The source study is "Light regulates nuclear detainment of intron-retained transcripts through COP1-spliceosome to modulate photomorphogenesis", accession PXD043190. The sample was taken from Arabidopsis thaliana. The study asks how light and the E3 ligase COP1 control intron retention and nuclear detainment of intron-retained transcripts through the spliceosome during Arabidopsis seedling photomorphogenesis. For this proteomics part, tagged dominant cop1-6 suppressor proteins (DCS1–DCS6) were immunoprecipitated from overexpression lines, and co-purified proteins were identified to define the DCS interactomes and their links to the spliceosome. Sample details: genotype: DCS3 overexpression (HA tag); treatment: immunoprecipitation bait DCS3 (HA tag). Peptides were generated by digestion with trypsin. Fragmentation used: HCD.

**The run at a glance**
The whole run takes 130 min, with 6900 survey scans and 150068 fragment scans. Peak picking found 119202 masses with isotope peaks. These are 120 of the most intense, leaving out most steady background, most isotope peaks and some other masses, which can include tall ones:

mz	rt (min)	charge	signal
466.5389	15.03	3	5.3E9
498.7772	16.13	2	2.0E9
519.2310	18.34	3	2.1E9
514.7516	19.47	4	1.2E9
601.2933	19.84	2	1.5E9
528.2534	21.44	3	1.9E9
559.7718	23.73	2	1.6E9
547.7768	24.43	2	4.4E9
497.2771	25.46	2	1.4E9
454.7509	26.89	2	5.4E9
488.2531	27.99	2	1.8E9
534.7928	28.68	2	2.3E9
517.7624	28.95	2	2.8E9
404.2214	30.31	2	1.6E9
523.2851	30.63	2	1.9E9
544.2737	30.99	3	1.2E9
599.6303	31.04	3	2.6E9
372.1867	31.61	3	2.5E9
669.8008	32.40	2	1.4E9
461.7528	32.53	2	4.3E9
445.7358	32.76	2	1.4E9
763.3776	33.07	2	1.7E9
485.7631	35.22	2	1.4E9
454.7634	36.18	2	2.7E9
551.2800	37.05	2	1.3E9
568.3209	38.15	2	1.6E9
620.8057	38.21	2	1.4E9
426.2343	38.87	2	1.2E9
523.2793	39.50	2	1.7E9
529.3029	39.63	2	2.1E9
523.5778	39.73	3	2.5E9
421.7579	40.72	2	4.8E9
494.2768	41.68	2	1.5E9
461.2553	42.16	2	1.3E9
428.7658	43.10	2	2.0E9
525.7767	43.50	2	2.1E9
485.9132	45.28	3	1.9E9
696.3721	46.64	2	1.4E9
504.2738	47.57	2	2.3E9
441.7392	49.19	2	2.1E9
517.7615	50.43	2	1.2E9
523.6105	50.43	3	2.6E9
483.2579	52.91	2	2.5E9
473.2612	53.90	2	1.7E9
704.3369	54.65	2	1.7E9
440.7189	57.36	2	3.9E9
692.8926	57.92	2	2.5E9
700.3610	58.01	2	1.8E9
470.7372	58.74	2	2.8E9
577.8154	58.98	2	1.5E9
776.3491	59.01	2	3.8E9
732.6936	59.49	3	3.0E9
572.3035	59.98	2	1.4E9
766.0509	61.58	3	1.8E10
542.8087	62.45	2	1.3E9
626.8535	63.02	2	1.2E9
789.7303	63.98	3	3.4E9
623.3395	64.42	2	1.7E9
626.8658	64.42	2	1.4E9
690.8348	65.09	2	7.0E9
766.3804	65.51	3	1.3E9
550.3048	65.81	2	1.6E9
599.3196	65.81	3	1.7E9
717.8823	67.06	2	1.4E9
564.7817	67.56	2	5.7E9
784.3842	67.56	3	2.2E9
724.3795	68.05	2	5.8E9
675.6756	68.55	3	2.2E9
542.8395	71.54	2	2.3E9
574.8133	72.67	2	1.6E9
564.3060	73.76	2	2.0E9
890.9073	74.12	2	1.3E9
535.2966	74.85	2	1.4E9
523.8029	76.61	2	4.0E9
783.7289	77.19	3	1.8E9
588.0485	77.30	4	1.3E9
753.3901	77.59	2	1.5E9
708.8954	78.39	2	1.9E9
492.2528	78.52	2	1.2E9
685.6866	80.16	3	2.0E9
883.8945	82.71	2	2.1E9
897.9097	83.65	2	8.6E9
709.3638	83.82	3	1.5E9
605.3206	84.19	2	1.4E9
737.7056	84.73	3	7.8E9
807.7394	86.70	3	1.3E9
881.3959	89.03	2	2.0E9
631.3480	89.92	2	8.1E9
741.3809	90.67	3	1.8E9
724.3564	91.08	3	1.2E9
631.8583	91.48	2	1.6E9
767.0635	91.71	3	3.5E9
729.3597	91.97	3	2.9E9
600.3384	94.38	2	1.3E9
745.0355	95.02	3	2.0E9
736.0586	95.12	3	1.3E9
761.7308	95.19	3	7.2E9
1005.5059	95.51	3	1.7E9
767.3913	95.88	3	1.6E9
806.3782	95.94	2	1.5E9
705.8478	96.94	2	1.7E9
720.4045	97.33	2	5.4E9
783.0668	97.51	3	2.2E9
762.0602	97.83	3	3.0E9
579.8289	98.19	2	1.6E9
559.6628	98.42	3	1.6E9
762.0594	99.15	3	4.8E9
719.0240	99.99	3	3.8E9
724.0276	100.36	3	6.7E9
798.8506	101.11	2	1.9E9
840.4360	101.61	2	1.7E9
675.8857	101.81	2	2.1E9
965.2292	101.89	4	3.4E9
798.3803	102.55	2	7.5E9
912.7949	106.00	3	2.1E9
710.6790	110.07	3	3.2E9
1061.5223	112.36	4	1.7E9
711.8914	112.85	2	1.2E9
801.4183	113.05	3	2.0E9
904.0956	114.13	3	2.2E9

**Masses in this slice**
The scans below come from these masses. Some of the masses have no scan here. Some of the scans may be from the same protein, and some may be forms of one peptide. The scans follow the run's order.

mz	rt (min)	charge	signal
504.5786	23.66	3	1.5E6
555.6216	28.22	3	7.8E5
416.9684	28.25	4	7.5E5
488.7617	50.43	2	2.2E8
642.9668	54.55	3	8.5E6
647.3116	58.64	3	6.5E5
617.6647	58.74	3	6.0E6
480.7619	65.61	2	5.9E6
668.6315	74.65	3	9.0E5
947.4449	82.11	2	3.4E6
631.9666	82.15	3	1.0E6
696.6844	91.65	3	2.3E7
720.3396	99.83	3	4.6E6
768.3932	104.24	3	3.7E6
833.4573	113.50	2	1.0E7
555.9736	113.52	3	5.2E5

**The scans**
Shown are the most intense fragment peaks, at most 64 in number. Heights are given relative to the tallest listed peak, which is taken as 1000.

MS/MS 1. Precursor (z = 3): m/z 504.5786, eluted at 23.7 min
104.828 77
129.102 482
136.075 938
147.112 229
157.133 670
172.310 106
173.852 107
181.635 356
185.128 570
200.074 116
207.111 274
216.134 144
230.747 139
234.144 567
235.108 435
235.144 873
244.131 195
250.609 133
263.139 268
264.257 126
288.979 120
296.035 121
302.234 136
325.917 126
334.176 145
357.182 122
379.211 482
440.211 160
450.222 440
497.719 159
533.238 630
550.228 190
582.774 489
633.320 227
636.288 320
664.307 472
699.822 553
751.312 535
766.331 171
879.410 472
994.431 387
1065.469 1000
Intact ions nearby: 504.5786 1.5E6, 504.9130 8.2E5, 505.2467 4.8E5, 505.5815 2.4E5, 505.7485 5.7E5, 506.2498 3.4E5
Possible sequences:
- IAYVADKDADSESK, 99%
Source protein: Nuclear pore complex protein NUP133 (NUP133, F4IGA5)
Assignments: 1065.469 [y10], 136.075 [Y immonium], 235.144 [internal-YV-CO], 157.133 [a2], 533.238 [y10++], 185.128 [b2], 234.144 [y2], 699.822 [y13++], 751.312 [y7], 582.774 [y11++], 129.102 [y1-H2O], 879.410 [y8], 664.307 [y12++], 450.222 [y4], 235.108 [internal-AY], 994.431 [y9], 636.288 [y6], 207.111 [internal-AY-CO], 263.139 [internal-YV], 147.112 [y1], 633.320 [b6], 244.131 [internal-DK], 440.211 [y8++], 497.719 [y9++], 334.176 [internal-AYV], 216.134 [y2-H2O]

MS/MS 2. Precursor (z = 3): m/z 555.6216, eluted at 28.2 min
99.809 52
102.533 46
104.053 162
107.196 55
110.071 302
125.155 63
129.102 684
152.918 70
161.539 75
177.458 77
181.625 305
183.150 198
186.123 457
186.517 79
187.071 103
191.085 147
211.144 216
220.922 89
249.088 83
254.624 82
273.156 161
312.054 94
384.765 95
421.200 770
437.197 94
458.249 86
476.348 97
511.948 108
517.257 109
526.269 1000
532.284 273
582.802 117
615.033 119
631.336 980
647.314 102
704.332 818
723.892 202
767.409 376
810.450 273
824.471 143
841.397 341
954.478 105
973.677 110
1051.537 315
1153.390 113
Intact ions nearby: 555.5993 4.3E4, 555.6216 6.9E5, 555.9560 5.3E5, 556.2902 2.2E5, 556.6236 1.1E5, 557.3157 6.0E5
Possible sequences:
- MSGKPLPIHGDGSNVR, 99%
Source protein: Trifunctional UDP-glucose 4,6-dehydratase/UDP-4-keto-6-deoxy-D-glucose 3,5-epimerase/UDP-4-keto-L-rhamnose-reductase RHM2 (RHM2, Q9LPG6)
Assignments: 526.269 [y10++], 631.336 [y12++], 704.332 [y7], 421.200 [y8++], 186.123 [internal-GK], 767.409 [y15++], 841.397 [y8], 1051.537 [y10], 110.071 [H immonium], 532.284 [y5], 211.144 [internal-PL], 723.892 [y14++], 183.150 [internal-PL-CO], 104.053 [M immonium], 273.156 [internal-SGK], 191.085 [a2], 824.471 [b8], 517.257 [y10-H2O++], 954.478 [y9], 647.314 [y6]

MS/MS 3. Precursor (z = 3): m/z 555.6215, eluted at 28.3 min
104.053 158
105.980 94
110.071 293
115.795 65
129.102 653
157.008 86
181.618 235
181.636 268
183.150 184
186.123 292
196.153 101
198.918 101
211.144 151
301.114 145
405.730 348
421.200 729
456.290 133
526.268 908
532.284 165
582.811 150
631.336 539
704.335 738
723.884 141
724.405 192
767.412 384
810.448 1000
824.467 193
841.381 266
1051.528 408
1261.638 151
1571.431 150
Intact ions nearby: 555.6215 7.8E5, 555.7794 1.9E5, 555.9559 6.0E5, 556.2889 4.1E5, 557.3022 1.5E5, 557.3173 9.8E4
The same precursor as scan 2 and at about the same time. The peaks in common include that scan's y7, y8, y8++, y10, y10++, y12++, y14++ and y15++.
Possible sequences:
- MSGKPLPIHGDGSNVR, 99%
Source protein: Trifunctional UDP-glucose 4,6-dehydratase/UDP-4-keto-6-deoxy-D-glucose 3,5-epimerase/UDP-4-keto-L-rhamnose-reductase RHM2 (RHM2, Q9LPG6)
Assignments: 526.268 [y10++], 704.335 [y7], 421.200 [y8++], 631.336 [y12++], 1051.528 [y10], 767.412 [y15++], 110.071 [H immonium], 186.123 [internal-GK], 841.381 [y8], 824.467 [b8], 183.150 [internal-PL-CO], 532.284 [y5], 104.053 [M immonium], 211.144 [internal-PL], 582.811 [y11++], 723.884 [y14++]

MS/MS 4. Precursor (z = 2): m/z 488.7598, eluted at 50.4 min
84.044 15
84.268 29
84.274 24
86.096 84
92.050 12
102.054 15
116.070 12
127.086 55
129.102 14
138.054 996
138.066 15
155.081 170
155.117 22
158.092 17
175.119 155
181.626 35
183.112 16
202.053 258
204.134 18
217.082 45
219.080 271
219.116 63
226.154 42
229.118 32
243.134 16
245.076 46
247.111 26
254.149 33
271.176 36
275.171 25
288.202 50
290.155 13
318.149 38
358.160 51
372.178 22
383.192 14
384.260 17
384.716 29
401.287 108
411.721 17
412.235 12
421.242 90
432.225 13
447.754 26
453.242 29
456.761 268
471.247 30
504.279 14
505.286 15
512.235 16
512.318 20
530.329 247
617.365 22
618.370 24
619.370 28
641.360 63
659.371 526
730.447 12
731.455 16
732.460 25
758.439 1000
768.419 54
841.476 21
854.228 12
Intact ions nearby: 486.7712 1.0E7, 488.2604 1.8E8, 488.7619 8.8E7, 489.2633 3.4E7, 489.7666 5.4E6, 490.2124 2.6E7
Possible sequences:
- AM[+15.9949]VEELLR, 99%
Source protein: Trifunctional UDP-glucose 4,6-dehydratase/UDP-4-keto-6-deoxy-D-glucose 3,5-epimerase/UDP-4-keto-L-rhamnose-reductase RHM2 (RHM2, Q9LPG6) (or a close relative)
Assignments: 758.439 [y6], 659.371 [y5], 219.080 [b2], 456.761 [precursor-CH4SO++], 530.329 [y4], 155.081 [b2-CH4SO], 175.119 [y1], 401.287 [y3], 421.242 [y7-CH4SO++], 86.096 [L/I immonium], 641.360 [y5-H2O], 219.116 [internal-M[+15.9949]V-CO], 358.160 [internal-VEE], 288.202 [y2], 318.149 [b3], 271.176 [y2-NH3], 254.149 [b3-CH4SO], 229.118 [internal-VE], 471.247 [internal-VEEL], 453.242 [y7++], 247.111 [internal-M[+15.9949]V], 372.178 [internal-EEL], 841.476 [y7-CH4SO], 512.318 [y4-H2O], 384.260 [y3-NH3], 158.092 [y1-NH3], 243.134 [internal-EL], 512.235 [b5-CH4SO], 102.054 [E immonium], 84.044 [E-H2O immonium], 383.192 [b4-CH4SO], 290.155 [a3]

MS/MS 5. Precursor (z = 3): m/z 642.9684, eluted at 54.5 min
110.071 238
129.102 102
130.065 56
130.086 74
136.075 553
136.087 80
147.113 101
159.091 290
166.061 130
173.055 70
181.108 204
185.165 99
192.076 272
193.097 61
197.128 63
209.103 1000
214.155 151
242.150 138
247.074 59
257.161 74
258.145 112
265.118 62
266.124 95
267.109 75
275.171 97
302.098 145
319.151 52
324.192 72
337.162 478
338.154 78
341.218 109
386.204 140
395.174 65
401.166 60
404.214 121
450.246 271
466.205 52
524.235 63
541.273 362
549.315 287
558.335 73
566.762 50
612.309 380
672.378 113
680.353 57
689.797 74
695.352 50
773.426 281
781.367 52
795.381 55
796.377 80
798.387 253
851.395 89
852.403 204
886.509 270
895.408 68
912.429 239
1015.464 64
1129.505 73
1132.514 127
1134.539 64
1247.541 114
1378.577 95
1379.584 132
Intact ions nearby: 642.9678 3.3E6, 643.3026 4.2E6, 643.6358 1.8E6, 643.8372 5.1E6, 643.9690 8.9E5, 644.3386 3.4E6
Possible sequences:
- AHQLVMDGYNWAHEQK, 99%
Source protein: Serine/threonine-protein phosphatase PP2A-3 catalytic subunit (PP2A3, Q07100)
Assignments: 209.103 [b2], 136.075 [Y immonium], 337.162 [b3], 612.309 [y5], 541.273 [y4], 159.091 [W immonium], 549.315 [b5], 450.246 [b4], 798.387 [y6], 912.429 [y7], 110.071 [H immonium], 852.403 [b8], 181.108 [a2], 214.155 [internal-QL-CO], 386.204 [y3-H2O], 242.150 [internal-QL], 1379.584 [y11 iso1], 1132.514 [y9], 404.214 [y3], 1247.541 [y10], 258.145 [y2-NH3], 341.218 [internal-QLV], 129.102 [y1-H2O], 147.113 [y1], 275.171 [y2], 1378.577 [y11], 266.124 [internal-HQ], 851.395 [y14-NH3++], 267.109 [internal-HE], 689.797 [y11++], 257.161 [y2-H2O], 130.086 [y1-NH3], 1129.505 [b10], 173.055 [internal-DG], 895.408 [y7-NH3], 1015.464 [b9], 247.074 [internal-MD], 680.353 [b6], 795.381 [b7], 319.151 [b3-H2O], 781.367 [y6-NH3], 466.205 [internal-AHEQ], 566.762 [y9++]

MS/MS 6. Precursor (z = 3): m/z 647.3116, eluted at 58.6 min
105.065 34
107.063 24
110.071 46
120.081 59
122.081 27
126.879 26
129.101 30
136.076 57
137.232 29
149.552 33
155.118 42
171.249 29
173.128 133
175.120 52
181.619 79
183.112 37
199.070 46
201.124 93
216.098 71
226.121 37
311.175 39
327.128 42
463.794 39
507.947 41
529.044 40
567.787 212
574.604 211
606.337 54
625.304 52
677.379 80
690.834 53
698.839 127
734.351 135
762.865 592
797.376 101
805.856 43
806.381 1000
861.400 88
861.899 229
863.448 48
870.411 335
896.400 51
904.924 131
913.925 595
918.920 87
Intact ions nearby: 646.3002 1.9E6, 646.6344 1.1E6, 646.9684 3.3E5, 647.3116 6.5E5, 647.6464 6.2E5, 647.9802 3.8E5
Possible sequences:
- LSQSGAFDRDGEANVFAR, 99%
Source protein: Nuclear pore complex protein NUP133 (NUP133, F4IGA5)
Assignments: 806.381 [b8], 913.925 [y17++], 762.865 [y14++], 870.411 [y16++], 861.899 [y16-NH3++], 567.787 [y10++], 734.351 [y13++], 173.128 [a2], 904.924 [y17-H2O++], 698.839 [y12++], 797.376 [y15-H2O++], 201.124 [b2], 861.400 [y16-H2O++], 677.379 [y6], 216.098 [internal-SQ], 120.081 [F immonium], 606.337 [y5], 175.120 [y1], 625.304 [y11++], 863.448 [y8], 311.175 [b3-H2O], 183.112 [b2-H2O]

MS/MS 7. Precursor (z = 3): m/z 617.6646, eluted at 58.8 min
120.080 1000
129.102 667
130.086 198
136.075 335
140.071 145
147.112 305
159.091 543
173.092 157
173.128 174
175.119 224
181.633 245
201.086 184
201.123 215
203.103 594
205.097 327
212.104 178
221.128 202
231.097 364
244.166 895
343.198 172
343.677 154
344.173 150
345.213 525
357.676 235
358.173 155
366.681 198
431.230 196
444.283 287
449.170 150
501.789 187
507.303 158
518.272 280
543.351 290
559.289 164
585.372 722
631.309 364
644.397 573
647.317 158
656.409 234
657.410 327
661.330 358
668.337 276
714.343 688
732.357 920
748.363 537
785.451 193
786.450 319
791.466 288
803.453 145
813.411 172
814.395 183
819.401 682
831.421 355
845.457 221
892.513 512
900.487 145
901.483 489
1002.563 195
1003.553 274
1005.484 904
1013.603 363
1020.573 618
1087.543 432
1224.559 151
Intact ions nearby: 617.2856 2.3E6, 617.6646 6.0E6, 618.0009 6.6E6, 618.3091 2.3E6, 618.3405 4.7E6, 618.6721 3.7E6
Possible sequences:
- KDVSSNTVQTFTVVTPK, 99%
Source protein: Trifunctional UDP-glucose 4,6-dehydratase/UDP-4-keto-6-deoxy-D-glucose 3,5-epimerase/UDP-4-keto-L-rhamnose-reductase RHM2 (RHM2, Q9LPG6)
Assignments: 120.080 [F immonium], 732.357 [b7], 244.166 [y2], 714.343 [b7-H2O], 129.102 [y1-H2O], 1020.573 [y9], 644.397 [y6], 345.213 [y3], 892.513 [y8], 631.309 [b6], 831.421 [b8], 147.112 [y1], 543.351 [y5], 791.466 [y7], 444.283 [y4], 1003.553 [y9-NH3], 357.676 [b7-H2O++], 201.123 [internal-TV], 130.086 [y1-NH3], 366.681 [b7++], 1002.563 [y9-H2O], 501.789 [y9-H2O++], 814.395 [b8-NH3], 173.128 [internal-TV-CO], 343.198 [b3], 813.411 [b8-H2O]

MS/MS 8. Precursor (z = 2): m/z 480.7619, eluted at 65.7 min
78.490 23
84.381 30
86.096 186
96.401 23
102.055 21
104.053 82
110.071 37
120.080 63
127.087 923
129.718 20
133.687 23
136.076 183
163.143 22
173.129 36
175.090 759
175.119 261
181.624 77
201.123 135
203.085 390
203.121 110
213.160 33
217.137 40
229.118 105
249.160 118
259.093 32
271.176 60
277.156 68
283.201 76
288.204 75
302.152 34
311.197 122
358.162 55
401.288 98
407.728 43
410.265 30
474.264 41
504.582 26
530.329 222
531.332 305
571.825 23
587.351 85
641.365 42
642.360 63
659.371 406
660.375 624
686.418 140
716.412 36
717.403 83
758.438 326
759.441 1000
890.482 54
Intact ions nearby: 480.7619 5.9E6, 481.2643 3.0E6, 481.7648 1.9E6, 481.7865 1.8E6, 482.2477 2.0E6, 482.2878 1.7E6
Relative to scan 4, this peptide measures about 16.00 Da lighter. Recurring here: that scan's y1, y2, y3, y4, y5 and y6. Shifted by that mass: scan 4's b2 to 203.085, b3 to 302.152.
Possible sequences:
- AMVEELLR, 99%
Source protein: Trifunctional UDP-glucose 4,6-dehydratase/UDP-4-keto-6-deoxy-D-glucose 3,5-epimerase/UDP-4-keto-L-rhamnose-reductase RHM2 (RHM2, Q9LPG6) (or a close relative)
Assignments: 175.090 [a2], 659.371 [y5], 203.085 [b2], 758.438 [y6], 175.119 [y1], 530.329 [y4], 86.096 [L/I immonium], 401.288 [y3], 104.053 [M immonium], 288.204 [y2], 271.176 [y2-NH3], 358.162 [internal-VEE], 641.365 [y5-H2O], 302.152 [b3], 102.055 [E immonium]

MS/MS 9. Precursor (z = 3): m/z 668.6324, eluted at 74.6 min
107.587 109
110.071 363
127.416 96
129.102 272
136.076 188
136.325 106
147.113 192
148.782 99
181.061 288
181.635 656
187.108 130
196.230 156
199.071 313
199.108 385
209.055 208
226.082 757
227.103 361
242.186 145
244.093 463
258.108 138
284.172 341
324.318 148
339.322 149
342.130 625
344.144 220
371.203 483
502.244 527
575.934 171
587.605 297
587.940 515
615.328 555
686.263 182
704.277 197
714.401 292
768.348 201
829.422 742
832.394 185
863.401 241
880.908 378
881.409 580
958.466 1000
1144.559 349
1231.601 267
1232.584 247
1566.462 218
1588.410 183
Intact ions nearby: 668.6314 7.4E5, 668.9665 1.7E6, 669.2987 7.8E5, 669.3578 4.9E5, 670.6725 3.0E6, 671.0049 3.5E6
Possible sequences:
- ENPEDSTSSVEDVLMSHK, 99%
Source protein: Nuclear pore complex protein NUP133 (NUP133, F4IGA5)
Assignments: 958.466 [y8], 226.082 [b2-H2O], 829.422 [y7], 342.130 [internal-PED], 881.409 [y16++ iso1], 615.328 [y5], 502.244 [y4], 587.940 [y16+++ iso1], 371.203 [y3], 244.093 [b2], 199.108 [internal-PE-CO], 880.908 [y16++], 110.071 [H immonium], 227.103 [internal-PE], 1144.559 [y10], 284.172 [y2], 587.605 [y16+++], 714.401 [y6], 129.102 [y1-H2O], 1231.601 [y11], 344.144 [internal-VED], 147.113 [y1], 187.108 [internal-SV]

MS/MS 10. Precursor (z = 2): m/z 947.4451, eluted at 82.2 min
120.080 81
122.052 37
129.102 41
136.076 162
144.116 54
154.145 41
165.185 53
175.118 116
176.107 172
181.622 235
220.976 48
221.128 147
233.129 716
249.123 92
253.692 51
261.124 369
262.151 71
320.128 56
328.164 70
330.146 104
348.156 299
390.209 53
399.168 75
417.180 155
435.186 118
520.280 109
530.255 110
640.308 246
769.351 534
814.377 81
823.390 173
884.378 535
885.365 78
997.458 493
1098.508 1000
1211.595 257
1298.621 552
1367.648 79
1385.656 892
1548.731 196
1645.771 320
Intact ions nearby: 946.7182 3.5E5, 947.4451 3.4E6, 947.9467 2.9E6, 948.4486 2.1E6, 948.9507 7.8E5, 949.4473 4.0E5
Possible sequences:
- FTPYSSLTLDESYQSR, 99%
Source protein: Hydroxymethylglutaryl-CoA synthase (HMGS, P54873)
Assignments: 1098.508 [y9], 1385.656 [y12], 233.129 [internal-PY-CO], 1298.621 [y11], 884.378 [y7], 769.351 [y6], 997.458 [y8], 261.124 [internal-PY], 1645.771 [y14], 348.156 [internal-PYS], 1211.595 [y10], 640.308 [y5], 1548.731 [y13], 823.390 [y14++], 136.076 [Y immonium], 221.128 [a2], 435.186 [internal-PYSS], 175.118 [y1], 330.146 [internal-PYS-H2O], 249.123 [b2], 814.377 [y14-H2O++], 120.080 [F immonium], 1367.648 [y12-H2O], 262.151 [y2], 328.164 [b3-H2O], 390.209 [y3]

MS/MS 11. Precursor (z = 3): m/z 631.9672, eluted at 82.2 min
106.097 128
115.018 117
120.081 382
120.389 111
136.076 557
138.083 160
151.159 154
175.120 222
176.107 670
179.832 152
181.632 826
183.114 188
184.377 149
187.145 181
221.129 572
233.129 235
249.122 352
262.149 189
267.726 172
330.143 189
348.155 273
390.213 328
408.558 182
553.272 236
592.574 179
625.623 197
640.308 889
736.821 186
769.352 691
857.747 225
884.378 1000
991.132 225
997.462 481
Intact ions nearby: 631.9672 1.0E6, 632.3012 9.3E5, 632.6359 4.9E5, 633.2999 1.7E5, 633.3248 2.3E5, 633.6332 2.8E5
Same neutral mass as scan 10, in a different charge state and at about the same time. Recurring here: scan 10's b2, y1, y2, y3, y5, y6, y7 and y8.
Possible sequences:
- FTPYSSLTLDESYQSR, 99%
Source protein: Hydroxymethylglutaryl-CoA synthase (HMGS, P54873)
Assignments: 884.378 [y7], 640.308 [y5], 769.352 [y6], 221.129 [a2], 136.076 [Y immonium], 997.462 [y8], 120.081 [F immonium], 249.122 [b2], 390.213 [y3], 348.155 [internal-PYS], 553.272 [y4], 175.120 [y1], 330.143 [internal-PYS-H2O], 262.149 [y2]

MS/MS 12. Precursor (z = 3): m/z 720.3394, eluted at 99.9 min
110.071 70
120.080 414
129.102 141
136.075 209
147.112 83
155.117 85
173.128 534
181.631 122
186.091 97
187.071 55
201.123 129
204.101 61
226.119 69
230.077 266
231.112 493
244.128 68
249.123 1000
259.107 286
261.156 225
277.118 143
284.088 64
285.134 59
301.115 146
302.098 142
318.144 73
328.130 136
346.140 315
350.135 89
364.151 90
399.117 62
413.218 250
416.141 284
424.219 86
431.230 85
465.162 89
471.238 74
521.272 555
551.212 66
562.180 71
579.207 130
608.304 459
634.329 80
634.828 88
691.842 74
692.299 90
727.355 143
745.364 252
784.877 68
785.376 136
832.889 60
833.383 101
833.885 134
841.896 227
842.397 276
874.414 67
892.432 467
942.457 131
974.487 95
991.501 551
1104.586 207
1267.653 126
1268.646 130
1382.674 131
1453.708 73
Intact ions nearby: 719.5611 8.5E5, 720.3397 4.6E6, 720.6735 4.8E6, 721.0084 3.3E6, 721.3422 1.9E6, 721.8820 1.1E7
Possible sequences:
- EFSINDADYIVFHSPYNK, 99%
Source protein: Hydroxymethylglutaryl-CoA synthase (HMGS, P54873)
Assignments: 249.123 [a2], 521.272 [y4], 991.501 [y8], 173.128 [internal-SI-CO], 892.432 [y7], 608.304 [y5], 120.080 [F immonium], 346.140 [b3-H2O], 259.107 [b2-H2O], 416.141 [internal-NDAD], 842.397 [y14++ iso1], 230.077 [internal-ND], 745.364 [y6], 841.896 [y14++], 261.156 [y2], 136.075 [Y immonium], 1104.586 [y9], 301.115 [internal-NDA], 277.118 [b2], 727.355 [y12++], 302.098 [internal-DAD], 129.102 [y1-H2O], 833.885 [y14-NH3++ iso1], 1382.674 [y11], 1268.646 [y10 iso1], 201.123 [internal-SI], 1267.653 [y10], 833.383 [y14-NH3++], 364.151 [b3], 350.135 [internal-ADY], 465.162 [internal-DADY], 634.828 [y10++ iso1], 424.219 [y3], 147.112 [y1], 634.329 [y10++], 691.842 [y11++], 471.238 [internal-VFHS], 1453.708 [y12], 110.071 [H immonium], 784.877 [y13++], 244.128 [y2-NH3], 874.414 [y7-H2O], 204.101 [y3-NH3++], 832.889 [y14-H2O++], 285.134 [internal-FH], 187.071 [internal-DA]

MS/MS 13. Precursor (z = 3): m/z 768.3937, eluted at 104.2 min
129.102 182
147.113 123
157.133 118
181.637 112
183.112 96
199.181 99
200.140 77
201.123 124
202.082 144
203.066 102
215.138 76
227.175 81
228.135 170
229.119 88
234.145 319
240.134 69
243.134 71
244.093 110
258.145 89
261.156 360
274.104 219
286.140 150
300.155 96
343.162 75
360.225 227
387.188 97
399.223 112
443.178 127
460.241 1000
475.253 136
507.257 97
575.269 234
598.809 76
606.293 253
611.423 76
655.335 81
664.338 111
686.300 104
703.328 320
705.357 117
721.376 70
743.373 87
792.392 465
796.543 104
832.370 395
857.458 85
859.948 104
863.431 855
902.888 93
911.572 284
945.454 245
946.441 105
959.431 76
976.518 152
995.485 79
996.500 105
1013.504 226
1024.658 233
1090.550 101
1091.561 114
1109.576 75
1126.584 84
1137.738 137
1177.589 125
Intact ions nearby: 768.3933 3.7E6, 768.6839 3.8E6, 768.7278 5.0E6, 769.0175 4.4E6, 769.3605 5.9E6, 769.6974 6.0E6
Possible sequences:
- LNDNKPPFSISNIASVMDVGGK, 99%
Source protein: Hydroxymethylglutaryl-CoA synthase (HMGS, P54873)
Assignments: 863.431 [y9], 792.392 [y8], 261.156 [y3], 606.293 [y6], 360.225 [y4], 1013.504 [b9], 129.102 [y1-H2O], 228.135 [b2], 976.518 [y10], 475.253 [y5], 1177.589 [y12], 147.113 [y1], 705.357 [y7], 1091.561 [y11 iso1], 664.338 [b12++], 859.948 [y17++], 1090.550 [y11], 507.257 [b9++], 258.145 [internal-ASV], 1126.584 [b10], 655.335 [b12-H2O++], 995.485 [b9-H2O], 200.140 [a2], 598.809 [b11-NH3++], 1109.576 [b10-NH3], 343.162 [b3], 240.134 [internal-ASV-H2O]

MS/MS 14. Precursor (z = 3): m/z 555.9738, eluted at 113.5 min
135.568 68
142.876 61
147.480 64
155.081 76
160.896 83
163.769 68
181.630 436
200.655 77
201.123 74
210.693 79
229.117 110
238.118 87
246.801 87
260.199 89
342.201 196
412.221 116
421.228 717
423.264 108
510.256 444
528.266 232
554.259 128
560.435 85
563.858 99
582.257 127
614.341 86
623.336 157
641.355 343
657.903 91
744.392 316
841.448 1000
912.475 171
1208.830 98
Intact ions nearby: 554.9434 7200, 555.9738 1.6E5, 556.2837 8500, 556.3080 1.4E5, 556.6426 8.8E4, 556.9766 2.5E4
Possible sequences:
- EGIIDLLAPGTYYLK, 99%
Source protein: Hydroxymethylglutaryl-CoA synthase (HMGS, P54873)
Assignments: 841.448 [y7], 421.228 [y7++], 510.256 [b5-H2O], 641.355 [b6], 744.392 [y6], 528.266 [b5], 342.201 [internal-IID], 912.475 [y8], 623.336 [b6-H2O], 582.257 [internal-PGTYY], 412.221 [y7-H2O++], 229.117 [internal-ID], 423.264 [y3], 260.199 [y2], 155.081 [internal-PG], 201.123 [internal-ID-CO]

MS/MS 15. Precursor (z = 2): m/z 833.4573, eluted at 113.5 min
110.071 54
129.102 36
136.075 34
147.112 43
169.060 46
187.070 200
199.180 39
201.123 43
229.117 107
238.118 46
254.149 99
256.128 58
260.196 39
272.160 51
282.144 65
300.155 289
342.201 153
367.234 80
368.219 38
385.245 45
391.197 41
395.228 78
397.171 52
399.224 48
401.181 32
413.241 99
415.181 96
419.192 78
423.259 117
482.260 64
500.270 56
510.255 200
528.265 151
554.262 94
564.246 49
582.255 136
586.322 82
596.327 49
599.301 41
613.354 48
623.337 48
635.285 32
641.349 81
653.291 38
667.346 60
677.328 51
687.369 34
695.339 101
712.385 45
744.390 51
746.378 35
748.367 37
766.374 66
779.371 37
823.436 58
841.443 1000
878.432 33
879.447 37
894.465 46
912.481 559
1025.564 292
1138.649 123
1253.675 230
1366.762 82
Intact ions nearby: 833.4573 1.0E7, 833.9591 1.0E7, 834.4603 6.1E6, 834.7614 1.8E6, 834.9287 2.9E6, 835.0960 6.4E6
Same neutral mass as scan 14, in a different charge state and at about the same time. Shared peaks include scan 14's b5, b6, y2, y3, y6, y7 and y8.
Possible sequences:
- EGIIDLLAPGTYYLK, 99%
Source protein: Hydroxymethylglutaryl-CoA synthase (HMGS, P54873)
Assignments: 841.443 [y7], 912.481 [y8], 1025.564 [y9], 300.155 [b3], 1253.675 [y11], 187.070 [b2], 510.255 [b5-H2O], 342.201 [internal-IID], 528.265 [b5], 582.255 [internal-PGTYY], 1138.649 [y10], 423.259 [y3], 229.117 [internal-ID], 695.339 [internal-PGTYYL], 413.241 [b4], 1366.762 [y12], 586.322 [y4], 641.349 [b6], 395.228 [b4-H2O], 419.192 [internal-PGTY], 282.144 [b3-H2O], 823.436 [y7-H2O], 256.128 [internal-PGT], 500.270 [a5], 272.160 [a3], 744.390 [y6], 623.337 [b6-H2O], 613.354 [a6], 399.224 [internal-GIID], 238.118 [internal-PGT-H2O], 169.060 [b2-H2O], 894.465 [y8-H2O], 385.245 [a4], 201.123 [internal-ID-CO], 147.112 [y1], 260.196 [y2], 129.102 [y1-H2O], 687.369 [y5], 136.075 [Y immonium]

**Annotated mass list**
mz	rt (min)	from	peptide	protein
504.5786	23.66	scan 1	IAYVADKDADSESK	NUP133
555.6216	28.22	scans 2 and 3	MSGKPLPIHGDGSNVR	RHM2
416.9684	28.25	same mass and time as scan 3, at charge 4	MSGKPLPIHGDGSNVR	RHM2
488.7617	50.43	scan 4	AM[+15.9949]VEELLR	RHM2 (or a close relative)
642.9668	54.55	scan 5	AHQLVMDGYNWAHEQK	PP2A3
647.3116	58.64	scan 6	LSQSGAFDRDGEANVFAR	NUP133
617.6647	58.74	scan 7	KDVSSNTVQTFTVVTPK	RHM2
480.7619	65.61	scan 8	AMVEELLR	RHM2 (or a close relative)
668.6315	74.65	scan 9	ENPEDSTSSVEDVLMSHK	NUP133
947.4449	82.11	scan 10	FTPYSSLTLDESYQSR	HMGS
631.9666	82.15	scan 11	FTPYSSLTLDESYQSR	HMGS
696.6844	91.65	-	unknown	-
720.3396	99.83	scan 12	EFSINDADYIVFHSPYNK	HMGS
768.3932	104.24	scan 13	LNDNKPPFSISNIASVMDVGGK	HMGS
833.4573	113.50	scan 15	EGIIDLLAPGTYYLK	HMGS
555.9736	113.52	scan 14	EGIIDLLAPGTYYLK	HMGS

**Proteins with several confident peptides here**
- Scans 1, 6 and 9: 3 peptides of Nuclear pore complex protein NUP133 (NUP133, F4IGA5). These scans cover residues 608-625, 1083-1096 and 1235-1252 of its 1285 residues.
- Scans 2, 3, 4, 7 and 8: 3 peptides of Trifunctional UDP-glucose 4,6-dehydratase/UDP-4-keto-6-deoxy-D-glucose 3,5-epimerase/UDP-4-keto-L-rhamnose-reductase RHM2 (RHM2, Q9LPG6). These scans cover residues 210-225, 357-373 and 519-526 of its 667 residues. 1 of the peptides could also come from a close relative.
- Scans 10, 11, 12, 13, 14 and 15: 4 peptides of Hydroxymethylglutaryl-CoA synthase (HMGS, P54873). These scans cover residues 235-252, 281-296, 370-391 and 424-438 of its 461 residues.